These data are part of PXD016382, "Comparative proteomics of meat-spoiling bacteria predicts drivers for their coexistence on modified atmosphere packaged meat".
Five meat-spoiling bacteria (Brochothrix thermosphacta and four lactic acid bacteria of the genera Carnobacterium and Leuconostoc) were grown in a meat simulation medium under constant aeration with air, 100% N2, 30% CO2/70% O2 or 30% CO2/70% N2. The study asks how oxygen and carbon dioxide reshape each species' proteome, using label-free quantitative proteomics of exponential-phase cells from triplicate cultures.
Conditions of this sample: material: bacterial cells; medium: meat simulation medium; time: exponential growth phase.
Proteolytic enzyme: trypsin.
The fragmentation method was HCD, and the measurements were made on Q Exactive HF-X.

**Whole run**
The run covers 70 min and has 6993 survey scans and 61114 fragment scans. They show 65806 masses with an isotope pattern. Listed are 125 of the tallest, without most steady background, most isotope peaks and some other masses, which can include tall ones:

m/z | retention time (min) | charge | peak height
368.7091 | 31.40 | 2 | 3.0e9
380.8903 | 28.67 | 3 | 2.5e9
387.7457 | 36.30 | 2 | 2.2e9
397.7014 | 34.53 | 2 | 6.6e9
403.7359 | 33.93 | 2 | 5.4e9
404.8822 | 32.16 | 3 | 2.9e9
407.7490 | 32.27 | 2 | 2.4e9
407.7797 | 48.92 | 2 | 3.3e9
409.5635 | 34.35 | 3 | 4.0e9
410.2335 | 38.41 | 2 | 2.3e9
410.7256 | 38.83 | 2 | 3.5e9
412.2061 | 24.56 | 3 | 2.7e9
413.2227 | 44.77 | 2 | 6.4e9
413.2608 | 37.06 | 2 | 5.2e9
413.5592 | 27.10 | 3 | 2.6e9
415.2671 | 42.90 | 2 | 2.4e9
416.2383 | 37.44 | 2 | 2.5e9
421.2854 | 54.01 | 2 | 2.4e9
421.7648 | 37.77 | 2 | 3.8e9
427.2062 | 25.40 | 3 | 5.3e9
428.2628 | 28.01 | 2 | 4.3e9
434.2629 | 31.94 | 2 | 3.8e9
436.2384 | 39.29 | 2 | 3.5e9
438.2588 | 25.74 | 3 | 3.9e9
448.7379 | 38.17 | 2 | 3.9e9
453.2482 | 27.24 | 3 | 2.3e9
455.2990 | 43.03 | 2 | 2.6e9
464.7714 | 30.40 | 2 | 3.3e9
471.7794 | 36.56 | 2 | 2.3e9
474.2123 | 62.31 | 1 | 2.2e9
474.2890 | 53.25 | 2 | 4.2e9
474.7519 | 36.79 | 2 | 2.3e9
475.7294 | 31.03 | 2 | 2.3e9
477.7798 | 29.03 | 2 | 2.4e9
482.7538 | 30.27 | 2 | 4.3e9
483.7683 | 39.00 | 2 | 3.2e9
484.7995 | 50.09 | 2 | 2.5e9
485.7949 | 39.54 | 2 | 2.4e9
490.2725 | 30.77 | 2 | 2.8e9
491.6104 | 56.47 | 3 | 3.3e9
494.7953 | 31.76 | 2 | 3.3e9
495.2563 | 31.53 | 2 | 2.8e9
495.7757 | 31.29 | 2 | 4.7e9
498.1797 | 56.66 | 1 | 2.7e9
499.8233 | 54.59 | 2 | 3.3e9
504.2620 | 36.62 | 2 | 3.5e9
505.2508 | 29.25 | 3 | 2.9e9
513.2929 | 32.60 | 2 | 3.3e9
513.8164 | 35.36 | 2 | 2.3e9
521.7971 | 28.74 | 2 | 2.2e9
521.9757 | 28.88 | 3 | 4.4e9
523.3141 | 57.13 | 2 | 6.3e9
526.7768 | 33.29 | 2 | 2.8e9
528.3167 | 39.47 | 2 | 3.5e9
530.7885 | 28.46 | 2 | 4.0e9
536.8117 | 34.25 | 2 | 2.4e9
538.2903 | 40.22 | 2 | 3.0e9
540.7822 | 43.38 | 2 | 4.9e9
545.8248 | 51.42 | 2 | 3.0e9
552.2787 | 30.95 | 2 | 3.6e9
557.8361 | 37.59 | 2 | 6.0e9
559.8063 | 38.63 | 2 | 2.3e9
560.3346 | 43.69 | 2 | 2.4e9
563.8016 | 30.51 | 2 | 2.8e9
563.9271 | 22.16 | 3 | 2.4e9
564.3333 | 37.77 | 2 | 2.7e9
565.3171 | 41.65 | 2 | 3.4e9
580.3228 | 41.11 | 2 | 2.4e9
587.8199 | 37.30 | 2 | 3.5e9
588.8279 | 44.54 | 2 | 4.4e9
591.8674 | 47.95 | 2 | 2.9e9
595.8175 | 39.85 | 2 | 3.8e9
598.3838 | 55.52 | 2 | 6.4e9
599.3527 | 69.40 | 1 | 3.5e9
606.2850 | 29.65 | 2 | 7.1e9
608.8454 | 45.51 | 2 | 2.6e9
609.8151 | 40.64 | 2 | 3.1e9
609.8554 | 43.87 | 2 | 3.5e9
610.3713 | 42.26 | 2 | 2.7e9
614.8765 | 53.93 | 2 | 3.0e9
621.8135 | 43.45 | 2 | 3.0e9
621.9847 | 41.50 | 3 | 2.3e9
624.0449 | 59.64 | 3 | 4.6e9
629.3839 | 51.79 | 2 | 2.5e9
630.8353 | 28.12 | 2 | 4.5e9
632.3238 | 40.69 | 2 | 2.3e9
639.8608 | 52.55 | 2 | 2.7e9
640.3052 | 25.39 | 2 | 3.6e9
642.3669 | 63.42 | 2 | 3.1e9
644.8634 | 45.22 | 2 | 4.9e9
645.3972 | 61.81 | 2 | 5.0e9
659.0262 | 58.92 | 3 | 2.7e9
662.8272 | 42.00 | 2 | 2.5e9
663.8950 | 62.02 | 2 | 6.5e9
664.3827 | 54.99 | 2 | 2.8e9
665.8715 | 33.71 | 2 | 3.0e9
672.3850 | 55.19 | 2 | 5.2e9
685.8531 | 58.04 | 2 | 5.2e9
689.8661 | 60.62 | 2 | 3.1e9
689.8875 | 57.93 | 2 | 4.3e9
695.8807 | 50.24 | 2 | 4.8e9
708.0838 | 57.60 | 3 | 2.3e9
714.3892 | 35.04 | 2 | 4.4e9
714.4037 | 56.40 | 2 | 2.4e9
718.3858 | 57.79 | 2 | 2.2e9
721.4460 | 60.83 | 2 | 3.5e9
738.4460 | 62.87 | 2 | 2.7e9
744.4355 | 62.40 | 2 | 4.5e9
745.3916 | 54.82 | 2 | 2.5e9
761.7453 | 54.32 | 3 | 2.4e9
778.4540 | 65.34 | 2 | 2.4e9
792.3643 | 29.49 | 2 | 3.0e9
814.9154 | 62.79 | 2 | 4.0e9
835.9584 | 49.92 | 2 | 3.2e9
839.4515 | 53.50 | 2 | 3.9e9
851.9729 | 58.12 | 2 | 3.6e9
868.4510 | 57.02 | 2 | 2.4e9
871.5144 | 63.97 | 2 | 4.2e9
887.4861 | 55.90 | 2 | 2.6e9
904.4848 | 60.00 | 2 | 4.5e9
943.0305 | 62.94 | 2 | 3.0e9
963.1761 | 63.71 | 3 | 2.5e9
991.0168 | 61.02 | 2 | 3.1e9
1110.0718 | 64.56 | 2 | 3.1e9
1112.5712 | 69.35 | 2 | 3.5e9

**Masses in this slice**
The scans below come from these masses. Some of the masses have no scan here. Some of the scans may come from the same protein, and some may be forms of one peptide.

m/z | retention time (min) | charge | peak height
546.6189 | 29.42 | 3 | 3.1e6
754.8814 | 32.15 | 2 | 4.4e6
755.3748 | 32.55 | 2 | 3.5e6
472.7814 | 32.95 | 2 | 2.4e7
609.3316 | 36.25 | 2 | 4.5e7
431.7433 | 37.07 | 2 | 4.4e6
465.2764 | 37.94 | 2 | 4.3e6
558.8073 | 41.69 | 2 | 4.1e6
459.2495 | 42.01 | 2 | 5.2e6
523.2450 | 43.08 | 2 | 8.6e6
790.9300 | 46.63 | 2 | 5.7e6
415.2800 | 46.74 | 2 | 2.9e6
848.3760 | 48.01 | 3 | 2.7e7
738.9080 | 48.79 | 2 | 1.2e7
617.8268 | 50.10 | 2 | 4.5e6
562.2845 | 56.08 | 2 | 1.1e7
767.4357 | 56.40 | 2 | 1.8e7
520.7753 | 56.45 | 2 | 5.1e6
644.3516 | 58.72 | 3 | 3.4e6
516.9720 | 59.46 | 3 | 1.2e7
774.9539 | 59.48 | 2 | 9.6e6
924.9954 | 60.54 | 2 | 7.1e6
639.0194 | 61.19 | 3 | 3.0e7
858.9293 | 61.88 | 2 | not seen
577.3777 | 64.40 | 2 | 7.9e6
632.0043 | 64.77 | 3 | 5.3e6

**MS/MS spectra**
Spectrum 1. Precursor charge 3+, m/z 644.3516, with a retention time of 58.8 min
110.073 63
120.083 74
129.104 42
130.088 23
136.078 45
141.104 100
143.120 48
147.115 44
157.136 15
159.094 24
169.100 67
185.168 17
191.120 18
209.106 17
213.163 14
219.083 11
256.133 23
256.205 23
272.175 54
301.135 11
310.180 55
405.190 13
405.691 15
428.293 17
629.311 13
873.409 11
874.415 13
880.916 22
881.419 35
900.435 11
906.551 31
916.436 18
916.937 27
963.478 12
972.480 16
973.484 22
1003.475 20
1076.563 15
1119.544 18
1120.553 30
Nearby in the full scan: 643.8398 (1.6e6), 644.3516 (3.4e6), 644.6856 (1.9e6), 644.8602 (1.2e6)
Possible peptides:
1) M[+15.9949]EFFLNNLPIEGHLLK 0.60
2) other 0.40
Protein: DUF4828 domain-containing protein (MX635_09995, A0AAW8RC89), if the peptide is right
Peak labels:
110.073 63 immonium H
120.083 74 immonium F
129.104 42 unknown
130.088 23 y1-NH3
136.078 45 unknown
141.104 100 unknown
143.120 48 unknown
147.115 44 y1
157.136 15 unknown
159.094 24 unknown
169.100 67 unknown
185.168 17 unknown
191.120 18 unknown
209.106 17 unknown
213.163 14 unknown
219.083 11 unknown
256.133 23 unknown
256.205 23 unknown
272.175 54 unknown
301.135 11 unknown
310.180 55 unknown
405.190 13 unknown
405.691 15 unknown
428.293 17 unknown
629.311 13 unknown
873.409 11 unknown
874.415 13 unknown
880.916 22 unknown
881.419 35 unknown
900.435 11 unknown
906.551 31 y8
916.436 18 unknown
916.937 27 unknown
963.478 12 unknown
972.480 16 unknown
973.484 22 unknown
1003.475 20 unknown
1076.563 15 unknown
1119.544 18 unknown
1120.553 30 unknown

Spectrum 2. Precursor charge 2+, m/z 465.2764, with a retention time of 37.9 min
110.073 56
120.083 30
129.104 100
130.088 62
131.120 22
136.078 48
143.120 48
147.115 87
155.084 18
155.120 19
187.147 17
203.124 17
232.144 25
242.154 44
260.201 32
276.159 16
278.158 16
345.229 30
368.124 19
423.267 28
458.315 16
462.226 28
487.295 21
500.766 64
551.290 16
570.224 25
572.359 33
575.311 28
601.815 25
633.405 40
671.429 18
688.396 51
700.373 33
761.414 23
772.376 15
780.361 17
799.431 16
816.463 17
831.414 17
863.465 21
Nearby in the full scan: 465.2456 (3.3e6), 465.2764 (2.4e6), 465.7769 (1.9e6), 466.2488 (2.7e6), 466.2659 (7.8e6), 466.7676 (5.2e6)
Possible peptides:
1) IQIIGEEK 0.95
Protein: Helix-turn-helix domain-containing protein (MX635_03990, A0AAW8R884)
Peak labels:
110.073 56 unknown
120.083 30 unknown
129.104 100 y1-H2O
130.088 62 y1-NH3
131.120 22 unknown
136.078 48 unknown
143.120 48 unknown
147.115 87 y1
155.084 18 unknown
155.120 19 unknown
187.147 17 unknown
203.124 17 unknown
232.144 25 unknown
242.154 44 b2
260.201 32 unknown
276.159 16 y2
278.158 16 unknown
345.229 30 unknown
368.124 19 unknown
423.267 28 unknown
458.315 16 unknown
462.226 28 y4
487.295 21 unknown
500.766 64 unknown
551.290 16 unknown
570.224 25 unknown
572.359 33 unknown
575.311 28 y5
601.815 25 unknown
633.405 40 unknown
671.429 18 unknown
688.396 51 y6
700.373 33 unknown
761.414 23 unknown
772.376 15 unknown
780.361 17 unknown
799.431 16 y7-NH3
816.463 17 y7
831.414 17 unknown
863.465 21 unknown

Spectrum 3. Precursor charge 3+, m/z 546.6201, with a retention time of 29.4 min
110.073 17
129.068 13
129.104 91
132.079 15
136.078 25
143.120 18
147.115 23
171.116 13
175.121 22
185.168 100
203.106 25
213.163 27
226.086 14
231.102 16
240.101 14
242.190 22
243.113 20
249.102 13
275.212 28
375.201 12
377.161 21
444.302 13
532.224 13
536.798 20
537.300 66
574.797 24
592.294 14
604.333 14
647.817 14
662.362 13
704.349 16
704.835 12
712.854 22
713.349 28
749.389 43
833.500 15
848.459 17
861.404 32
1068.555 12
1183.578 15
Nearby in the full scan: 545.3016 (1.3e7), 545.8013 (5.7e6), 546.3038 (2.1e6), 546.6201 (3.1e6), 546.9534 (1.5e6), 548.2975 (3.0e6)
Possible peptides:
1) VINQN[+0.9840]GYVSEETRK 0.85
2) other 0.15
Protein: LacI family transcriptional regulator (CKN69_07140, A0A7Z8CZR2)
Peak labels:
110.073 17 unknown
129.068 13 unknown
129.104 91 y1-H2O
132.079 15 unknown
136.078 25 immonium Y
143.120 18 unknown
147.115 23 y1
171.116 13 unknown
175.121 22 unknown
185.168 100 a2
203.106 25 unknown
213.163 27 b2
226.086 14 unknown
231.102 16 unknown
240.101 14 unknown
242.190 22 unknown
243.113 20 unknown
249.102 13 unknown
275.212 28 unknown
375.201 12 y6^2
377.161 21 unknown
444.302 13 unknown
532.224 13 unknown
536.798 20 unknown
537.300 66 unknown
574.797 24 unknown
592.294 14 y10^2
604.333 14 unknown
647.817 14 unknown
662.362 13 y5
704.349 16 unknown
704.835 12 y12-NH3^2
712.854 22 unknown
713.349 28 y12^2
749.389 43 y6
833.500 15 unknown
848.459 17 y7
861.404 32 unknown
1068.555 12 y9
1183.578 15 y10

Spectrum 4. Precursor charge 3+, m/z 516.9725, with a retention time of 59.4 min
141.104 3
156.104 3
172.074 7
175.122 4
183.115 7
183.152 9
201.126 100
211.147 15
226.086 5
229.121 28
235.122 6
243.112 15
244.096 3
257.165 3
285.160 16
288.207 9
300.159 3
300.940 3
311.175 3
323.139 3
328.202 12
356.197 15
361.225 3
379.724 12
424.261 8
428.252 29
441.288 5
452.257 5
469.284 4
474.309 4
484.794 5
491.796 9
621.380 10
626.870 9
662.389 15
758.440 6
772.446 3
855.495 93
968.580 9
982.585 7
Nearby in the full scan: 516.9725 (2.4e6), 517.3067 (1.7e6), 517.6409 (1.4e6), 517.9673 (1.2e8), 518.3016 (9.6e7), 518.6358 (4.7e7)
Possible peptides:
1) ENPLIPLDFHLIK 0.90
Protein: LacI family transcriptional regulator (CKN69_07140, A0A7Z8CZR2)
Peak labels:
141.104 3 unknown
156.104 3 unknown
172.074 7 unknown
175.122 4 unknown
183.115 7 unknown
183.152 9 unknown
201.126 100 unknown
211.147 15 unknown
226.086 5 b2-H2O
229.121 28 unknown
235.122 6 unknown
243.112 15 unknown
244.096 3 b2
257.165 3 unknown
285.160 16 unknown
288.207 9 unknown
300.159 3 unknown
300.940 3 unknown
311.175 3 unknown
323.139 3 b3-H2O
328.202 12 unknown
356.197 15 unknown
361.225 3 unknown
379.724 12 unknown
424.261 8 unknown
428.252 29 unknown
441.288 5 unknown
452.257 5 unknown
469.284 4 unknown
474.309 4 unknown
484.794 5 unknown
491.796 9 y8^2
621.380 10 unknown
626.870 9 unknown
662.389 15 unknown
758.440 6 unknown
772.446 3 y6
855.495 93 unknown
968.580 9 unknown
982.585 7 y8

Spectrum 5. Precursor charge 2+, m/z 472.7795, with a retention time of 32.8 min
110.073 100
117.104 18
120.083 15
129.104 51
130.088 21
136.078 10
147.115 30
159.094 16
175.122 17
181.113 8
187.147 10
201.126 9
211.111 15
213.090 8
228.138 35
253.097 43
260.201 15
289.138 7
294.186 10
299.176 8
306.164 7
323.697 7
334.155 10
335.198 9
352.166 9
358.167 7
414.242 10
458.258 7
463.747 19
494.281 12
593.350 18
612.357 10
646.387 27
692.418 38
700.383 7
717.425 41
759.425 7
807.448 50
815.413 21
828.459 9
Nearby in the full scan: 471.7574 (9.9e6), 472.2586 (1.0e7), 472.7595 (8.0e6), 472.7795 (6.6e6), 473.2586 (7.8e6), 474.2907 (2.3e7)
Possible peptides:
1) VQAPTLSTK 0.99
Protein: DUF4828 domain-containing protein (MX635_09995, A0AAW8RC89)
Peak labels:
110.073 100 unknown
117.104 18 unknown
120.083 15 unknown
129.104 51 y1-H2O
130.088 21 y1-NH3
136.078 10 unknown
147.115 30 y1
159.094 16 unknown
175.122 17 unknown
181.113 8 unknown
187.147 10 unknown
201.126 9 unknown
211.111 15 b2-NH3
213.090 8 unknown
228.138 35 b2
253.097 43 unknown
260.201 15 unknown
289.138 7 unknown
294.186 10 unknown
299.176 8 b3
306.164 7 unknown
323.697 7 y6^2
334.155 10 unknown
335.198 9 y3
352.166 9 unknown
358.167 7 unknown
414.242 10 y8-H2O^2
458.258 7 unknown
463.747 19 unknown
494.281 12 unknown
593.350 18 unknown
612.357 10 unknown
646.387 27 y6
692.418 38 unknown
700.383 7 unknown
717.425 41 y7
759.425 7 unknown
807.448 50 unknown
815.413 21 unknown
828.459 9 y8-NH3
Probable second peptide in the scan: HDVVAFTR, charge 2, m/z 472.76; its peaks: 175.122 is y1 | 253.097 is b2 | 352.166 is b3 | 494.281 is y4 | 593.350 is y5 | 692.418 is y6 | 807.448 is y7

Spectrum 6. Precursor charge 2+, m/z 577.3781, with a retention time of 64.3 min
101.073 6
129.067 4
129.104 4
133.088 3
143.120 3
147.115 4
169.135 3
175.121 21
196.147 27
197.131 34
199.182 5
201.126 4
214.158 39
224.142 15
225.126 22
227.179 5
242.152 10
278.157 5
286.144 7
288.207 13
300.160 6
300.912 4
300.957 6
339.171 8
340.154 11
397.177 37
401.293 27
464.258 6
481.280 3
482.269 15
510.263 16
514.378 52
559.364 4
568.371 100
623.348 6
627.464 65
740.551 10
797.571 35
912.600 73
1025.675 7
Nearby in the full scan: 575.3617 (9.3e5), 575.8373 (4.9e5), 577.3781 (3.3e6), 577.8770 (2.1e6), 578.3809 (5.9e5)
Possible peptides:
1) QLDGLLLLIR 0.99
Protein: LacI family transcriptional regulator (CKN69_07140, A0A7Z8CZR2)
Peak labels:
101.073 6 a1
129.067 4 unknown
129.104 4 unknown
133.088 3 unknown
143.120 3 unknown
147.115 4 unknown
169.135 3 unknown
175.121 21 y1
196.147 27 unknown
197.131 34 unknown
199.182 5 internal-LL-CO
201.126 4 unknown
214.158 39 a2
224.142 15 b2-H2O
225.126 22 b2-NH3
227.179 5 internal-LL
242.152 10 b2
278.157 5 unknown
286.144 7 internal-LDG
288.207 13 y2
300.160 6 unknown
300.912 4 unknown
300.957 6 unknown
339.171 8 b3-H2O
340.154 11 b3-NH3
397.177 37 b4-NH3
401.293 27 y3
464.258 6 unknown
481.280 3 unknown
482.269 15 unknown
510.263 16 b5-NH3
514.378 52 y4
559.364 4 unknown
568.371 100 precursor-H2O^2
623.348 6 b6-NH3
627.464 65 y5
740.551 10 y6
797.571 35 y7
912.600 73 y8
1025.675 7 unknown

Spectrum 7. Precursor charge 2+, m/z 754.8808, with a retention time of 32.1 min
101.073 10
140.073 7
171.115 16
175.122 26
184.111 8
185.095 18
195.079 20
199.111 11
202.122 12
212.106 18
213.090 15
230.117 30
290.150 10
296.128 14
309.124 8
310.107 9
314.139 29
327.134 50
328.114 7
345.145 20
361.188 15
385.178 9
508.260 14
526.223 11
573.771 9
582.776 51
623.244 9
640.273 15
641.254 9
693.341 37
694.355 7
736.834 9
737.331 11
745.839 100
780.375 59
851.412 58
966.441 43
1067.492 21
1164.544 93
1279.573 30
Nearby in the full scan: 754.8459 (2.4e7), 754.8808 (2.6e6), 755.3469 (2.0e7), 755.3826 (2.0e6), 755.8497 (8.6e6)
Possible peptides:
1) VINQNGYVSEETR 0.60
2) other 0.40
Protein: LacI family transcriptional regulator (CKN69_07140, A0A7Z8CZR2), if the peptide is right
Peak labels:
101.073 10 unknown
140.073 7 unknown
171.115 16 unknown
175.122 26 y1
184.111 8 unknown
185.095 18 unknown
195.079 20 unknown
199.111 11 unknown
202.122 12 unknown
212.106 18 unknown
213.090 15 unknown
230.117 30 unknown
290.150 10 unknown
296.128 14 unknown
309.124 8 unknown
310.107 9 unknown
314.139 29 unknown
327.134 50 unknown
328.114 7 unknown
345.145 20 unknown
361.188 15 unknown
385.178 9 unknown
508.260 14 unknown
526.223 11 unknown
573.771 9 unknown
582.776 51 y10-H2O^2
623.244 9 unknown
640.273 15 y11-NH3^2
641.254 9 unknown
693.341 37 unknown
694.355 7 unknown
736.834 9 unknown
737.331 11 unknown
745.839 100 unknown
780.375 59 unknown
851.412 58 unknown
966.441 43 unknown
1067.492 21 unknown
1164.544 93 y10-H2O
1279.573 30 y11-NH3

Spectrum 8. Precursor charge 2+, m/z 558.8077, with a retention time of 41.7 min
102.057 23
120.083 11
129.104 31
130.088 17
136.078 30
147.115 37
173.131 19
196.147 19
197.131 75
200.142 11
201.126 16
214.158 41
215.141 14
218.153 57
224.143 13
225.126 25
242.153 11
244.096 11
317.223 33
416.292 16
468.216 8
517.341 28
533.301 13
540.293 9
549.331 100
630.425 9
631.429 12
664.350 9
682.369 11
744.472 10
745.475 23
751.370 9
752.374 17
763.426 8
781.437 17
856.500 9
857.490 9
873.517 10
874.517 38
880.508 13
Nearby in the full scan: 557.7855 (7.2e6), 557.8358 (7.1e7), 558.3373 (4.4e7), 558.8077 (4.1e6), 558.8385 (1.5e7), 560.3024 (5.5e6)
Possible peptides:
1) ELNNISDLAK 0.65
2) other 0.35
Protein: Helix-turn-helix domain-containing protein (MX635_03990, A0AAW8R884), if the peptide is right
Peak labels:
102.057 23 a1
120.083 11 unknown
129.104 31 unknown
130.088 17 y1-NH3
136.078 30 unknown
147.115 37 y1
173.131 19 unknown
196.147 19 unknown
197.131 75 unknown
200.142 11 unknown
201.126 16 y2-NH3
214.158 41 unknown
215.141 14 a2
218.153 57 y2
224.143 13 unknown
225.126 25 b2-H2O
242.153 11 unknown
244.096 11 unknown
317.223 33 unknown
416.292 16 unknown
468.216 8 unknown
517.341 28 unknown
533.301 13 y5
540.293 9 unknown
549.331 100 unknown
630.425 9 unknown
631.429 12 unknown
664.350 9 unknown
682.369 11 unknown
744.472 10 unknown
745.475 23 unknown
751.370 9 unknown
752.374 17 unknown
763.426 8 unknown
781.437 17 unknown
856.500 9 unknown
857.490 9 unknown
873.517 10 unknown
874.517 38 unknown
880.508 13 unknown

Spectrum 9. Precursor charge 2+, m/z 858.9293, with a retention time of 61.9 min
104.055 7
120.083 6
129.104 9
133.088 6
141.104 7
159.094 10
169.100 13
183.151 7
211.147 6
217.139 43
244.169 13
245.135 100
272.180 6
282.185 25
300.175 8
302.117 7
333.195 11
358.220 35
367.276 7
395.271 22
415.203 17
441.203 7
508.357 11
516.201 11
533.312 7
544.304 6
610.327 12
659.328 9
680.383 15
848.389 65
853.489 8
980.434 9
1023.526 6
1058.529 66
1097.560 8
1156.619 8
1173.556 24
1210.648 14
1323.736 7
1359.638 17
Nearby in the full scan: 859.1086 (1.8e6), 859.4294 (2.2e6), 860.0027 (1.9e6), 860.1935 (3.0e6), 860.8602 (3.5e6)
Possible peptides:
1) MLIWDPIPSDTDWK 0.90
Protein: Helix-turn-helix domain-containing protein (MX635_03990, A0AAW8R884)
Peak labels:
104.055 7 immonium M
120.083 6 unknown
129.104 9 y1-H2O
133.088 6 unknown
141.104 7 unknown
159.094 10 immonium W
169.100 13 unknown
183.151 7 internal-PI-CO
211.147 6 internal-PI
217.139 43 a2
244.169 13 unknown
245.135 100 b2
272.180 6 internal-IW-CO
282.185 25 unknown
300.175 8 internal-IW
302.117 7 internal-WD
333.195 11 y2
358.220 35 b3
367.276 7 unknown
395.271 22 unknown
415.203 17 internal-IWD
441.203 7 unknown
508.357 11 unknown
516.201 11 internal-PSDTD
533.312 7 unknown
544.304 6 b4
610.327 12 unknown
659.328 9 b5
680.383 15 unknown
848.389 65 y7
853.489 8 unknown
980.434 9 unknown
1023.526 6 unknown
1058.529 66 y9
1097.560 8 unknown
1156.619 8 unknown
1173.556 24 y10
1210.648 14 unknown
1323.736 7 unknown
1359.638 17 y11

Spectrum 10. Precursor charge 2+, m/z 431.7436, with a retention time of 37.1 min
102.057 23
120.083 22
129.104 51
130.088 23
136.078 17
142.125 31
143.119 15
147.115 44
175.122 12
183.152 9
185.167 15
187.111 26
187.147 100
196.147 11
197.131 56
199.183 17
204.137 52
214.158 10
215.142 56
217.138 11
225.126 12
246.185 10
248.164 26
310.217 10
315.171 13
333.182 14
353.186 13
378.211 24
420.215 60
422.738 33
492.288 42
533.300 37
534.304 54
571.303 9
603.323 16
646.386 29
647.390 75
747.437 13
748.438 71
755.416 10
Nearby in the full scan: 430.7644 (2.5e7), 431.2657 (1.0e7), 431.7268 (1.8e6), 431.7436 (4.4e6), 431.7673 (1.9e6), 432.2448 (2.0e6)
Possible peptides:
1) QLEPFTK 0.50
2) other 0.50
Protein: LacI family transcriptional regulator (CKN69_07140, A0A7Z8CZR2), if the peptide is right
Peak labels:
102.057 23 unknown
120.083 22 immonium F
129.104 51 unknown
130.088 23 y1-NH3
136.078 17 unknown
142.125 31 unknown
143.119 15 unknown
147.115 44 y1
175.122 12 unknown
183.152 9 unknown
185.167 15 unknown
187.111 26 unknown
187.147 100 unknown
196.147 11 unknown
197.131 56 unknown
199.183 17 unknown
204.137 52 unknown
214.158 10 a2
215.142 56 unknown
217.138 11 unknown
225.126 12 b2-NH3
246.185 10 unknown
248.164 26 y2
310.217 10 unknown
315.171 13 unknown
333.182 14 unknown
353.186 13 b3-H2O
378.211 24 unknown
420.215 60 unknown
422.738 33 precursor-H2O^2
492.288 42 y4
533.300 37 unknown
534.304 54 unknown
571.303 9 unknown
603.323 16 y5-H2O
646.386 29 unknown
647.390 75 unknown
747.437 13 unknown
748.438 71 unknown
755.416 10 unknown

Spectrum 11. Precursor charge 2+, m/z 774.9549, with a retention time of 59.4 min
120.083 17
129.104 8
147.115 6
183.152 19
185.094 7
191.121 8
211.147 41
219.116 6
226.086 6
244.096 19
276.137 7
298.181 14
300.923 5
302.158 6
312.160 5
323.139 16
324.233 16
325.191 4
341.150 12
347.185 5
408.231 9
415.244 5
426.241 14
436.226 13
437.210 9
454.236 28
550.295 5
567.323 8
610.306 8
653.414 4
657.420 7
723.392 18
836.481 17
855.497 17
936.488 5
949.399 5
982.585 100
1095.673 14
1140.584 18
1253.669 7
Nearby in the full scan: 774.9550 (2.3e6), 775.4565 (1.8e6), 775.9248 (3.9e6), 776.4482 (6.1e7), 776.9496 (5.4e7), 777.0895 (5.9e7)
Possible peptides:
1) ENPLIPLDFHLIK 0.99
Protein: LacI family transcriptional regulator (CKN69_07140, A0A7Z8CZR2)
Peak labels:
120.083 17 immonium F
129.104 8 y1-H2O
147.115 6 y1
183.152 19 internal-PL-CO
185.094 7 unknown
191.121 8 unknown
211.147 41 internal-PL
219.116 6 unknown
226.086 6 b2-H2O
244.096 19 b2
276.137 7 unknown
298.181 14 unknown
300.923 5 unknown
302.158 6 unknown
312.160 5 unknown
323.139 16 b3-H2O
324.233 16 internal-PLI
325.191 4 internal-NPL
341.150 12 b3
347.185 5 unknown
408.231 9 unknown
415.244 5 unknown
426.241 14 a4
436.226 13 b4-H2O
437.210 9 b4-NH3
454.236 28 b4
550.295 5 b5-NH3
567.323 8 b5
610.306 8 internal-PLDFH
653.414 4 y11^2
657.420 7 y5
723.392 18 internal-PLDFHL
836.481 17 unknown
855.497 17 unknown
936.488 5 unknown
949.399 5 unknown
982.585 100 y8
1095.673 14 y9
1140.584 18 unknown
1253.669 7 unknown
Probable second peptide in the scan: SPLLGFNFVTDNVK, charge 2, m/z 775.92; its peaks: 185.094 is b2 | 298.181 is b3 | 936.488 is y8 | 1140.584 is y10 | 1253.669 is y11

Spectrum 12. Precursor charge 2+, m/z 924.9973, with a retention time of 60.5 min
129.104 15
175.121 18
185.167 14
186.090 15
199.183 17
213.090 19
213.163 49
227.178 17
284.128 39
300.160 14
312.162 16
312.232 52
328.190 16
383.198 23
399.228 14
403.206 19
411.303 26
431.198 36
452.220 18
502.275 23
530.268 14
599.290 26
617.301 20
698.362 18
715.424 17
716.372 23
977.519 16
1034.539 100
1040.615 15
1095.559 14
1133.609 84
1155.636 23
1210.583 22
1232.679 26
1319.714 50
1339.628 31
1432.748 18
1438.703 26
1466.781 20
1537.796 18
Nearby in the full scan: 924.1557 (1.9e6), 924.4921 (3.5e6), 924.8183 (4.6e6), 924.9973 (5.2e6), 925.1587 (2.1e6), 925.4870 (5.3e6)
Possible peptides:
1) VPDAFSVVGFDNIEIAR 0.90
Protein: a variant or close relative of LacI family transcriptional regulator (CKN69_07140, A0A7Z8CZR2)
Peak labels:
129.104 15 unknown
175.121 18 y1
185.167 14 unknown
186.090 15 unknown
199.183 17 unknown
213.090 19 internal-PD
213.163 49 unknown
227.178 17 unknown
284.128 39 internal-PDA
300.160 14 unknown
312.162 16 b3
312.232 52 unknown
328.190 16 unknown
383.198 23 b4
399.228 14 unknown
403.206 19 unknown
411.303 26 unknown
431.198 36 internal-PDAF
452.220 18 unknown
502.275 23 a5
530.268 14 b5
599.290 26 b6-H2O
617.301 20 b6
698.362 18 b7-H2O
715.424 17 y6
716.372 23 b7
977.519 16 y8
1034.539 100 y9
1040.615 15 unknown
1095.559 14 unknown
1133.609 84 y10
1155.636 23 unknown
1210.583 22 unknown
1232.679 26 y11
1319.714 50 y12
1339.628 31 unknown
1432.748 18 unknown
1438.703 26 unknown
1466.781 20 y13
1537.796 18 unknown

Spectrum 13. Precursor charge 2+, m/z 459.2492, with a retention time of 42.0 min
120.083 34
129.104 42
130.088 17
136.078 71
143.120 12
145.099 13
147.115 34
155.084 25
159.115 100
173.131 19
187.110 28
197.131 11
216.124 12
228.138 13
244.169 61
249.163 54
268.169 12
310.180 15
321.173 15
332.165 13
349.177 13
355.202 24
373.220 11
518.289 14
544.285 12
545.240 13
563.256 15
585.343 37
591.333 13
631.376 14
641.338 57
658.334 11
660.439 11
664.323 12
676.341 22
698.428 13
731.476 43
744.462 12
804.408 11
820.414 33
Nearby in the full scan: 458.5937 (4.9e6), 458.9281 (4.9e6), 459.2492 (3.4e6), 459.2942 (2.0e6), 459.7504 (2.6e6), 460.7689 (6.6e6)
Possible peptides:
1) IYPSFYK 0.99
Protein: Helix-turn-helix domain-containing protein (MX635_03990, A0AAW8R884)
Peak labels:
120.083 34 immonium F
129.104 42 y1-H2O
130.088 17 y1-NH3
136.078 71 immonium Y
143.120 12 unknown
145.099 13 unknown
147.115 34 y1
155.084 25 unknown
159.115 100 unknown
173.131 19 unknown
187.110 28 unknown
197.131 11 unknown
216.124 12 unknown
228.138 13 unknown
244.169 61 unknown
249.163 54 a2
268.169 12 unknown
310.180 15 y2
321.173 15 y5^2
332.165 13 internal-PSF
349.177 13 unknown
355.202 24 unknown
373.220 11 unknown
518.289 14 unknown
544.285 12 y4
545.240 13 unknown
563.256 15 unknown
585.343 37 unknown
591.333 13 unknown
631.376 14 unknown
641.338 57 y5
658.334 11 unknown
660.439 11 unknown
664.323 12 unknown
676.341 22 unknown
698.428 13 unknown
731.476 43 unknown
744.462 12 unknown
804.408 11 y6
820.414 33 unknown
Probable second peptide in the scan: KSMESLLNVQPK, charge 3, m/z 458.59; its peaks: 244.169 is y2 | 563.256 is b5 | 585.343 is y5 | 676.341 is b6 | 698.428 is y6

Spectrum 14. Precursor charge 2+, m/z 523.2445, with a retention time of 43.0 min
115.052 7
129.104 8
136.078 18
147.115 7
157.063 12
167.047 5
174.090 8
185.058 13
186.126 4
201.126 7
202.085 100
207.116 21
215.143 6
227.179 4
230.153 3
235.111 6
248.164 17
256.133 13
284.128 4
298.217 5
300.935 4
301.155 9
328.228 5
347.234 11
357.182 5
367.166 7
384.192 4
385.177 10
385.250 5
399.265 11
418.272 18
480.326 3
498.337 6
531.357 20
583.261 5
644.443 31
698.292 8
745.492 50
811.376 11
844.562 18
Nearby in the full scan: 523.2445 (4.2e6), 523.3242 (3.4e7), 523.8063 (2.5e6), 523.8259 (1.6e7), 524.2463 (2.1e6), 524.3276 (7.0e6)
Possible peptides:
1) AYLDFC[+57.0215]EK 0.90
Protein: LacI family transcriptional regulator (CKN69_07140, A0A7Z8CZR2)
Peak labels:
115.052 7 unknown
129.104 8 y1-H2O
136.078 18 immonium Y
147.115 7 y1
157.063 12 unknown
167.047 5 unknown
174.090 8 unknown
185.058 13 unknown
186.126 4 unknown
201.126 7 unknown
202.085 100 unknown
207.116 21 a2
215.143 6 unknown
227.179 4 unknown
230.153 3 unknown
235.111 6 b2
248.164 17 unknown
256.133 13 unknown
284.128 4 unknown
298.217 5 unknown
300.935 4 unknown
301.155 9 unknown
328.228 5 unknown
347.234 11 unknown
357.182 5 unknown
367.166 7 unknown
384.192 4 unknown
385.177 10 unknown
385.250 5 unknown
399.265 11 unknown
418.272 18 unknown
480.326 3 unknown
498.337 6 unknown
531.357 20 unknown
583.261 5 y4
644.443 31 unknown
698.292 8 y5
745.492 50 unknown
811.376 11 y6
844.562 18 unknown
Probable second peptide in the scan: SNVTLIAVTK, charge 2, m/z 523.33; its peaks: 202.085 is b2 | 248.164 is y2 | 301.155 is b3 | 347.234 is y3 | 418.272 is y4 | 531.357 is y5 | 644.443 is y6 | 745.492 is y7 | 844.562 is y8

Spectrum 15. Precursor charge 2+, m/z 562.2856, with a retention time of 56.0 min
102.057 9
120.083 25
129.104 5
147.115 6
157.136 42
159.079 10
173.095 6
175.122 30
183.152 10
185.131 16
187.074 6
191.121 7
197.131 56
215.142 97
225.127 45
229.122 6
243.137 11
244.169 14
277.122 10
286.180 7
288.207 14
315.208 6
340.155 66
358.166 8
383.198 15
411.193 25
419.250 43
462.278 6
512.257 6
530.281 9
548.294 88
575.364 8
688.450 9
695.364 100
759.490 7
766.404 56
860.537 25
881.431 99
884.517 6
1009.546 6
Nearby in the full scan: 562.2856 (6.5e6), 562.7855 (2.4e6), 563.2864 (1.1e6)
Possible peptides:
1) ELDAFEMLR 0.99
Protein: LacI family transcriptional regulator (CKN69_07140, A0A7Z8CZR2)
Peak labels:
102.057 9 a1
120.083 25 immonium F
129.104 5 unknown
147.115 6 unknown
157.136 42 unknown
159.079 10 internal-DA-CO
173.095 6 unknown
175.122 30 y1
183.152 10 unknown
185.131 16 unknown
187.074 6 internal-DA
191.121 7 unknown
197.131 56 unknown
215.142 97 a2
225.127 45 b2-H2O
229.122 6 internal-LD
243.137 11 b2
244.169 14 unknown
277.122 10 internal-FE
286.180 7 unknown
288.207 14 y2
315.208 6 unknown
340.155 66 b3-H2O
358.166 8 b3
383.198 15 unknown
411.193 25 b4-H2O
419.250 43 y3
462.278 6 unknown
512.257 6 unknown
530.281 9 y4-H2O
548.294 88 y4
575.364 8 unknown
688.450 9 unknown
695.364 100 y5
759.490 7 unknown
766.404 56 y6
860.537 25 unknown
881.431 99 y7
884.517 6 unknown
1009.546 6 unknown

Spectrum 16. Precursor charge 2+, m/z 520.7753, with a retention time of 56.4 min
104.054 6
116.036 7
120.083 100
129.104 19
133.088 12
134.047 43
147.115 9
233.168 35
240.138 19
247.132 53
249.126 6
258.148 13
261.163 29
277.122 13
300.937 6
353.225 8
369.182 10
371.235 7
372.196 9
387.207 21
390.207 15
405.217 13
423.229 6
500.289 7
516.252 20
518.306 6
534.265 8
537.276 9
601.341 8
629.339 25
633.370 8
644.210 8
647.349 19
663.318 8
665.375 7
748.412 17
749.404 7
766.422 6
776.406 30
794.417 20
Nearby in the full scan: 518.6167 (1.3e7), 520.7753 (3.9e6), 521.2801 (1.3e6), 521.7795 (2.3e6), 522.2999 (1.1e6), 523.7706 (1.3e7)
Possible peptides:
1) EKEFLFLD 0.99
Protein: Helix-turn-helix domain-containing protein (MX635_03990, A0AAW8R884)
Peak labels:
104.054 6 unknown
116.036 7 y1-H2O
120.083 100 immonium F
129.104 19 unknown
133.088 12 unknown
134.047 43 y1
147.115 9 unknown
233.168 35 internal-FL-CO
240.138 19 b2-H2O
247.132 53 y2
249.126 6 internal-EF-CO
258.148 13 b2
261.163 29 internal-FL
277.122 13 internal-EF
300.937 6 unknown
353.225 8 unknown
369.182 10 b3-H2O
371.235 7 unknown
372.196 9 internal-EFL-H2O
387.207 21 internal-KEF-H2O
390.207 15 internal-EFL
405.217 13 internal-KEF
423.229 6 unknown
500.289 7 unknown
516.252 20 b4-H2O
518.306 6 internal-KEFL
534.265 8 b4
537.276 9 internal-EFLF
601.341 8 unknown
629.339 25 b5-H2O
633.370 8 unknown
644.210 8 unknown
647.349 19 b5
663.318 8 unknown
665.375 7 unknown
748.412 17 unknown
749.404 7 unknown
766.422 6 a6
776.406 30 b6-H2O
794.417 20 b6

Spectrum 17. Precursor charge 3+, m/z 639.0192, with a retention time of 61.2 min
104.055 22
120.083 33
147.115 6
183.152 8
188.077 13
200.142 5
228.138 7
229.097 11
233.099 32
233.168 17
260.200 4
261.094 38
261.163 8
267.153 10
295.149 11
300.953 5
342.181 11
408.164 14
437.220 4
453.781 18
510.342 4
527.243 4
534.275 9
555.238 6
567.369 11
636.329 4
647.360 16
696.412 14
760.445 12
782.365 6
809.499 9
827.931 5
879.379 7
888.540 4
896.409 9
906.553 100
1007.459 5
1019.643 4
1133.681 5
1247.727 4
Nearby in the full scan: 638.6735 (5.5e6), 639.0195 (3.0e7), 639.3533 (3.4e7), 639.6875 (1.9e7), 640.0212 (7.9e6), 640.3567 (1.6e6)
Possible peptides:
1) MEFFLNNLPIEGHLLK 0.99
Protein: DUF4828 domain-containing protein (MX635_09995, A0AAW8RC89)
Peak labels:
104.055 22 immonium M
120.083 33 immonium F
147.115 6 y1
183.152 8 unknown
188.077 13 unknown
200.142 5 internal-LN-CO
228.138 7 internal-LN
229.097 11 internal-NN
233.099 32 a2
233.168 17 internal-FL-CO
260.200 4 y2
261.094 38 b2
261.163 8 internal-FL
267.153 10 internal-FF-CO
295.149 11 internal-FF
300.953 5 unknown
342.181 11 internal-LNN
408.164 14 b3
437.220 4 internal-IEGH
453.781 18 y8^2
510.342 4 y4
527.243 4 a4
534.275 9 internal-PIEGH
555.238 6 b4
567.369 11 y5
636.329 4 unknown
647.360 16 internal-PIEGHL
696.412 14 y6
760.445 12 unknown
782.365 6 b6
809.499 9 y7
827.931 5 unknown
879.379 7 b7-NH3
888.540 4 y8-H2O
896.409 9 b7
906.553 100 y8
1007.459 5 unknown
1019.643 4 y9
1133.681 5 y10
1247.727 4 y11

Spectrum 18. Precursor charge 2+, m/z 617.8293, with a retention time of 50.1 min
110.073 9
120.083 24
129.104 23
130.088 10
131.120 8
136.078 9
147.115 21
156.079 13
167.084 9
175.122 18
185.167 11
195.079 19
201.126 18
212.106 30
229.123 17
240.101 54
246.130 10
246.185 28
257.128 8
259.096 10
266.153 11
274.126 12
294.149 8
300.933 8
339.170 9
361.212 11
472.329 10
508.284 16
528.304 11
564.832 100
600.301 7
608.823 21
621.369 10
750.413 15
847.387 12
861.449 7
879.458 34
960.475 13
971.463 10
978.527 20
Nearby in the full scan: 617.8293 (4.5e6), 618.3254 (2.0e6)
Possible peptides: not identified

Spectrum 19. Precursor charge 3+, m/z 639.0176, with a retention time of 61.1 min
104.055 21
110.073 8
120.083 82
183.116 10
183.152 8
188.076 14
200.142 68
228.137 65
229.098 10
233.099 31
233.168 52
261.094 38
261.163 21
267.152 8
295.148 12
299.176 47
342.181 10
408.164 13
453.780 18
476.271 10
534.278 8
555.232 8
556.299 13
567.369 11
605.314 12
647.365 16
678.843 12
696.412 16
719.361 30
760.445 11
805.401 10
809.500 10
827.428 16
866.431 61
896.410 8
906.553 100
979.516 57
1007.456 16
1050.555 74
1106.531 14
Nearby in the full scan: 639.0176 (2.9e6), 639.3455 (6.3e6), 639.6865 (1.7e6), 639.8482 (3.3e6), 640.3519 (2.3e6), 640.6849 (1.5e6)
Same precursor as scan 17 and at about the same time. The peaks in common include scan 17's b3, b4, b7, y5, y6, y7, y8 and y8^2.
Possible peptides:
1) MEFFLNNLPIEGHLLK 0.99
Protein: DUF4828 domain-containing protein (MX635_09995, A0AAW8RC89)
Peak labels:
104.055 21 immonium M
110.073 8 immonium H
120.083 82 immonium F
183.116 10 unknown
183.152 8 unknown
188.076 14 unknown
200.142 68 unknown
228.137 65 unknown
229.098 10 unknown
233.099 31 a2
233.168 52 unknown
261.094 38 b2
261.163 21 unknown
267.152 8 unknown
295.148 12 unknown
299.176 47 unknown
342.181 10 internal-LNN
408.164 13 b3
453.780 18 y8^2
476.271 10 unknown
534.278 8 internal-PIEGH
555.232 8 b4
556.299 13 unknown
567.369 11 y5
605.314 12 unknown
647.365 16 internal-PIEGHL
678.843 12 unknown
696.412 16 y6
719.361 30 unknown
760.445 11 unknown
805.401 10 unknown
809.500 10 y7
827.428 16 unknown
866.431 61 unknown
896.410 8 b7
906.553 100 y8
979.516 57 unknown
1007.456 16 unknown
1050.555 74 unknown
1106.531 14 unknown

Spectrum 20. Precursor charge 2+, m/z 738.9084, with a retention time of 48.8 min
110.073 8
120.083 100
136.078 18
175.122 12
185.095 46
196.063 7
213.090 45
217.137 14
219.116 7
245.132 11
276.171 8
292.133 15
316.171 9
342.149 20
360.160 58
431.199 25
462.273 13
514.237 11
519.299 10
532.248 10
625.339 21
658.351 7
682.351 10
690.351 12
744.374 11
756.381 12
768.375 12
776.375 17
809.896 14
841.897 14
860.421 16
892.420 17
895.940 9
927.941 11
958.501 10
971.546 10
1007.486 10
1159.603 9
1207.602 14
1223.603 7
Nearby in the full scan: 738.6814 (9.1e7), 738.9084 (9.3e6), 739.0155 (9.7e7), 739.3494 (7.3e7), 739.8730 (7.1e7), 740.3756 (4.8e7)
Possible peptides:
1) YQLTPNLQPQFK 0.90
Protein: LacI family transcriptional regulator (CKN69_07140, A0A7Z8CZR2)
Peak labels:
110.073 8 unknown
120.083 100 immonium F
136.078 18 immonium Y
175.122 12 unknown
185.095 46 unknown
196.063 7 unknown
213.090 45 unknown
217.137 14 unknown
219.116 7 unknown
245.132 11 unknown
276.171 8 y2-H2O
292.133 15 b2
316.171 9 unknown
342.149 20 unknown
360.160 58 unknown
431.199 25 unknown
462.273 13 unknown
514.237 11 unknown
519.299 10 y4
532.248 10 unknown
625.339 21 unknown
658.351 7 unknown
682.351 10 unknown
690.351 12 unknown
744.374 11 unknown
756.381 12 unknown
768.375 12 unknown
776.375 17 unknown
809.896 14 unknown
841.897 14 unknown
860.421 16 unknown
892.420 17 unknown
895.940 9 unknown
927.941 11 unknown
958.501 10 b8
971.546 10 y8
1007.486 10 unknown
1159.603 9 unknown
1207.602 14 unknown
1223.603 7 unknown

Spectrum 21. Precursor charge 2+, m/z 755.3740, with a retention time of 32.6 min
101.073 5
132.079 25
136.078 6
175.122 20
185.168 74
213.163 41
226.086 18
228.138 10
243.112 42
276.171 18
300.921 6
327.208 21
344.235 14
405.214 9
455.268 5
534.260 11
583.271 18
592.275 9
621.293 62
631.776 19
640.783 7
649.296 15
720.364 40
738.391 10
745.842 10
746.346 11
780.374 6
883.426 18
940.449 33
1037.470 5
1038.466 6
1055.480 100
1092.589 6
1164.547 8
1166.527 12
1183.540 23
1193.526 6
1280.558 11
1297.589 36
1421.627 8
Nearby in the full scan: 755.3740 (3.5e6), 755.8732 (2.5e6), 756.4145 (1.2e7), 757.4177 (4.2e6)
Compared with scan 3, this peptide measures about 128.11 Da lighter. Shared peaks include that scan's b2. Moved by the same mass: scan 3's y5 to 534.260 (y4 here), y6 to 621.293 (y5 here), y7 to 720.364 (y6 here), y9 to 940.449 (y8 here), y10 to 1055.480 (y9 here).
Possible peptides:
1) VINQN[+0.9840]GYVSEETR 0.99
Protein: LacI family transcriptional regulator (CKN69_07140, A0A7Z8CZR2)
Peak labels:
101.073 5 immonium Q
132.079 25 unknown
136.078 6 immonium Y
175.122 20 y1
185.168 74 a2
213.163 41 b2
226.086 18 unknown
228.138 10 internal-IN
243.112 42 internal-NQ
276.171 18 y2
300.921 6 unknown
327.208 21 b3
344.235 14 unknown
405.214 9 y3
455.268 5 b4
534.260 11 y4
583.271 18 y10-H2O^2
592.275 9 y10^2
621.293 62 y5
631.776 19 unknown
640.783 7 y11-NH3^2
649.296 15 y11^2
720.364 40 y6
738.391 10 unknown
745.842 10 unknown
746.346 11 unknown
780.374 6 unknown
883.426 18 y7
940.449 33 y8
1037.470 5 y9-H2O
1038.466 6 y9-H2O M+1
1055.480 100 y9
1092.589 6 unknown
1164.547 8 unknown
1166.527 12 unknown
1183.540 23 y10
1193.526 6 unknown
1280.558 11 y11-NH3
1297.589 36 y11
1421.627 8 unknown

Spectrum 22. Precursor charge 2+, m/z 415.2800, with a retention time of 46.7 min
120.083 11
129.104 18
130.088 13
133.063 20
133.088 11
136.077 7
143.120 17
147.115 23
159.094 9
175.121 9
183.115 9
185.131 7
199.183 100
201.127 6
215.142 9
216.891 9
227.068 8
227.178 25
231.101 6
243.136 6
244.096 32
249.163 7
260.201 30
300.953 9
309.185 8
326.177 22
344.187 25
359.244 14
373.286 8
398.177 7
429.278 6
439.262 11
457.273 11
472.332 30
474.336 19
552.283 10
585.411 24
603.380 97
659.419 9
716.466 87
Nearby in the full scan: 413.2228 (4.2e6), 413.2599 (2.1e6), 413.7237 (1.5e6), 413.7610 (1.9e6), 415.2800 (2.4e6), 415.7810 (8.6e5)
Possible peptides:
1) ILETILK 0.90
Protein: Helix-turn-helix domain-containing protein (MX635_03990, A0AAW8R884)
Peak labels:
120.083 11 unknown
129.104 18 y1-H2O
130.088 13 y1-NH3
133.063 20 unknown
133.088 11 unknown
136.077 7 unknown
143.120 17 unknown
147.115 23 y1
159.094 9 unknown
175.121 9 unknown
183.115 9 unknown
185.131 7 unknown
199.183 100 a2
201.127 6 unknown
215.142 9 internal-TI
216.891 9 unknown
227.068 8 unknown
227.178 25 b2
231.101 6 internal-ET
243.136 6 internal-LE
244.096 32 unknown
249.163 7 unknown
260.201 30 y2
300.953 9 unknown
309.185 8 unknown
326.177 22 internal-LET-H2O
344.187 25 internal-LET
359.244 14 unknown
373.286 8 y3
398.177 7 unknown
429.278 6 a4
439.262 11 b4-H2O
457.273 11 b4
472.332 30 unknown
474.336 19 y4
552.283 10 unknown
585.411 24 unknown
603.380 97 y5
659.419 9 unknown
716.466 87 y6

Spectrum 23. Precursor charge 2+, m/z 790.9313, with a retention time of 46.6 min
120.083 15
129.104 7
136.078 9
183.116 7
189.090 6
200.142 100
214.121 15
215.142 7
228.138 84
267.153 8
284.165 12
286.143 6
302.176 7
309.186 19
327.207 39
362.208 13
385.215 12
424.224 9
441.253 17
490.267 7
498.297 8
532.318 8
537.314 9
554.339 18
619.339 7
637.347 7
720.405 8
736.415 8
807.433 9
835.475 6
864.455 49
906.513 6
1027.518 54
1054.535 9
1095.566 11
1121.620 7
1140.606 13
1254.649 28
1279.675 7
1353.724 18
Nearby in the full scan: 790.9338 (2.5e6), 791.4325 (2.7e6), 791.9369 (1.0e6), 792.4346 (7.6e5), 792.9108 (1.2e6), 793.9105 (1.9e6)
Possible peptides:
1) NIVNLYGSTSGLNTK 0.99
Protein: LacI family transcriptional regulator (CKN69_07140, A0A7Z8CZR2)
Peak labels:
120.083 15 unknown
129.104 7 y1-H2O
136.078 9 immonium Y
183.116 7 unknown
189.090 6 internal-ST
200.142 100 a2
214.121 15 internal-VN
215.142 7 unknown
228.138 84 b2
267.153 8 unknown
284.165 12 unknown
286.143 6 unknown
302.176 7 unknown
309.186 19 unknown
327.207 39 b3
362.208 13 y3
385.215 12 unknown
424.224 9 b4-NH3
441.253 17 b4
490.267 7 unknown
498.297 8 unknown
532.318 8 y5
537.314 9 b5-NH3
554.339 18 b5
619.339 7 unknown
637.347 7 unknown
720.405 8 y7
736.415 8 unknown
807.433 9 y8
835.475 6 unknown
864.455 49 y9
906.513 6 unknown
1027.518 54 y10
1054.535 9 unknown
1095.566 11 unknown
1121.620 7 unknown
1140.606 13 y11
1254.649 28 y12
1279.675 7 unknown
1353.724 18 y13

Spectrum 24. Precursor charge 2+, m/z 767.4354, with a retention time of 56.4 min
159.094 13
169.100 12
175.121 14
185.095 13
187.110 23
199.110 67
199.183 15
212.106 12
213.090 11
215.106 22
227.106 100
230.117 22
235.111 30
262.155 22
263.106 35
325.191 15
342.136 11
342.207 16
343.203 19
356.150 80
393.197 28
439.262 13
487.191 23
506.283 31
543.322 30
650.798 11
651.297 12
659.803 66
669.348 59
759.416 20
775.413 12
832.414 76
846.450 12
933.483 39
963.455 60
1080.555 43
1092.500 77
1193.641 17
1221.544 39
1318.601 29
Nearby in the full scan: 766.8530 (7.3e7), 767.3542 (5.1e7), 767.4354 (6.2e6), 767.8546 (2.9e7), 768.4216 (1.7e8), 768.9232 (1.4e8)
Possible peptides:
1) LLDITTIDYPIEK 0.60
2) other 0.40
Protein: LacI family transcriptional regulator (CKN69_07140, A0A7Z8CZR2), if the peptide is right
Peak labels:
159.094 13 unknown
169.100 12 unknown
175.121 14 unknown
185.095 13 unknown
187.110 23 unknown
199.110 67 unknown
199.183 15 a2
212.106 12 unknown
213.090 11 unknown
215.106 22 unknown
227.106 100 unknown
230.117 22 unknown
235.111 30 unknown
262.155 22 unknown
263.106 35 unknown
325.191 15 unknown
342.136 11 unknown
342.207 16 b3
343.203 19 unknown
356.150 80 unknown
393.197 28 unknown
439.262 13 unknown
487.191 23 unknown
506.283 31 unknown
543.322 30 unknown
650.798 11 unknown
651.297 12 unknown
659.803 66 unknown
669.348 59 unknown
759.416 20 unknown
775.413 12 unknown
832.414 76 unknown
846.450 12 unknown
933.483 39 unknown
963.455 60 unknown
1080.555 43 unknown
1092.500 77 unknown
1193.641 17 unknown
1221.544 39 unknown
1318.601 29 unknown

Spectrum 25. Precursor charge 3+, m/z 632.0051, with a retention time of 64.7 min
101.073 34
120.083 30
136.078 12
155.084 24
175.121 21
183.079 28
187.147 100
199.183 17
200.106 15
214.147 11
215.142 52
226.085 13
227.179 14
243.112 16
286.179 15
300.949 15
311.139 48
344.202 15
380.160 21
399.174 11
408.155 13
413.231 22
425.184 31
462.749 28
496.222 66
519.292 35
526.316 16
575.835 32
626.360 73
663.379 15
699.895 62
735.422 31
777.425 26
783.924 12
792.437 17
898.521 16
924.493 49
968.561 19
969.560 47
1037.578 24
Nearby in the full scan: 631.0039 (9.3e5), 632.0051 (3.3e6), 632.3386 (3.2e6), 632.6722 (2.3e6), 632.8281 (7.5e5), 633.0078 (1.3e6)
Possible peptides:
1) [-17.0265]-QAQNAFTLIFNHLTHR 0.99
Protein: LacI family transcriptional regulator (CKN69_07140, A0A7Z8CZR2)
Peak labels:
101.073 34 immonium Q
120.083 30 immonium F
136.078 12 unknown
155.084 24 a2
175.121 21 y1
183.079 28 b2
187.147 100 internal-TL-CO
199.183 17 internal-LI-CO
200.106 15 internal-AQ
214.147 11 unknown
215.142 52 internal-TL
226.085 13 unknown
227.179 14 internal-LI
243.112 16 internal-QN
286.179 15 unknown
300.949 15 unknown
311.139 48 b3
344.202 15 unknown
380.160 21 unknown
399.174 11 unknown
408.155 13 b4-NH3
413.231 22 y3
425.184 31 b4
462.749 28 y7^2
496.222 66 b5
519.292 35 y8^2
526.316 16 y4
575.835 32 y9^2
626.360 73 y10^2
663.379 15 y5
699.895 62 y11^2
735.422 31 unknown
777.425 26 y6
783.924 12 y13-NH3^2
792.437 17 y13^2
898.521 16 unknown
924.493 49 y7
968.561 19 unknown
969.560 47 unknown
1037.578 24 y8

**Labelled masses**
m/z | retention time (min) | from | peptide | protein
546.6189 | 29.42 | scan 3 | VINQN[+0.9840]GYVSEETRK | LacI family transcriptional regulator (A0A7Z8CZR2)
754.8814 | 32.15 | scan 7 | VINQNGYVSEETR (uncertain) | LacI family transcriptional regulator (A0A7Z8CZR2), if the peptide is right
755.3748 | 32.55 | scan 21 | VINQN[+0.9840]GYVSEETR | LacI family transcriptional regulator (A0A7Z8CZR2)
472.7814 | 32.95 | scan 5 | VQAPTLSTK | DUF4828 domain-containing protein (A0AAW8RC89)
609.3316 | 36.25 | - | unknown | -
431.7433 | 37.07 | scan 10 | QLEPFTK (uncertain) | LacI family transcriptional regulator (A0A7Z8CZR2), if the peptide is right
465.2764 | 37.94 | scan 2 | IQIIGEEK | Helix-turn-helix domain-containing protein (A0AAW8R884)
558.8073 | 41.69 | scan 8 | ELNNISDLAK (uncertain) | Helix-turn-helix domain-containing protein (A0AAW8R884), if the peptide is right
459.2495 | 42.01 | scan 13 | IYPSFYK | Helix-turn-helix domain-containing protein (A0AAW8R884)
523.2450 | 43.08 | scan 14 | AYLDFC[+57.0215]EK | LacI family transcriptional regulator (A0A7Z8CZR2)
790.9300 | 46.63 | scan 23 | NIVNLYGSTSGLNTK | LacI family transcriptional regulator (A0A7Z8CZR2)
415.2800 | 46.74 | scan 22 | ILETILK | Helix-turn-helix domain-containing protein (A0AAW8R884)
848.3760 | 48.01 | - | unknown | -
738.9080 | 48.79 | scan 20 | YQLTPNLQPQFK | LacI family transcriptional regulator (A0A7Z8CZR2)
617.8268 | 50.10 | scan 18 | unknown | -
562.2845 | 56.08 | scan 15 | ELDAFEMLR | LacI family transcriptional regulator (A0A7Z8CZR2)
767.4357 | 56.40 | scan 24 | LLDITTIDYPIEK (uncertain) | LacI family transcriptional regulator (A0A7Z8CZR2), if the peptide is right
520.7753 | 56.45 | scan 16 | EKEFLFLD | Helix-turn-helix domain-containing protein (A0AAW8R884)
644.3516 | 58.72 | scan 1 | M[+15.9949]EFFLNNLPIEGHLLK (uncertain) | DUF4828 domain-containing protein (A0AAW8RC89), if the peptide is right
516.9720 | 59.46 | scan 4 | ENPLIPLDFHLIK | LacI family transcriptional regulator (A0A7Z8CZR2)
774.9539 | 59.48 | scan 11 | ENPLIPLDFHLIK | LacI family transcriptional regulator (A0A7Z8CZR2)
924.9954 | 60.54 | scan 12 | VPDAFSVVGFDNIEIAR | a variant or close relative of LacI family transcriptional regulator (A0A7Z8CZR2)
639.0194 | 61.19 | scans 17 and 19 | MEFFLNNLPIEGHLLK | DUF4828 domain-containing protein (A0AAW8RC89)
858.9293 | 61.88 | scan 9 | MLIWDPIPSDTDWK | Helix-turn-helix domain-containing protein (A0AAW8R884)
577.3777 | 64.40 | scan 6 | QLDGLLLLIR | LacI family transcriptional regulator (A0A7Z8CZR2)
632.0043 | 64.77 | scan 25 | [-17.0265]-QAQNAFTLIFNHLTHR | LacI family transcriptional regulator (A0A7Z8CZR2)

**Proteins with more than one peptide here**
- Scans 2, 9, 13, 16 and 22: 5 peptides of Helix-turn-helix domain-containing protein (MX635_03990, A0AAW8R884). These scans cover residues 146-153, 359-365, 422-428, 468-481 and 493-500 of its 500 residues. Scan 8 may belong here too.
- Scans 3, 4, 6, 11, 12, 14, 15, 20, 21, 23 and 25: 10 peptides of LacI family transcriptional regulator (CKN69_07140, A0A7Z8CZR2) or of its close relatives. Scans 7, 10 and 24 may belong here too.
- Scans 5, 17 and 19: 2 peptides of DUF4828 domain-containing protein (MX635_09995, A0AAW8RC89). These scans cover residues 30-38 and 64-79 of its 130 residues. Scan 1 may belong here too.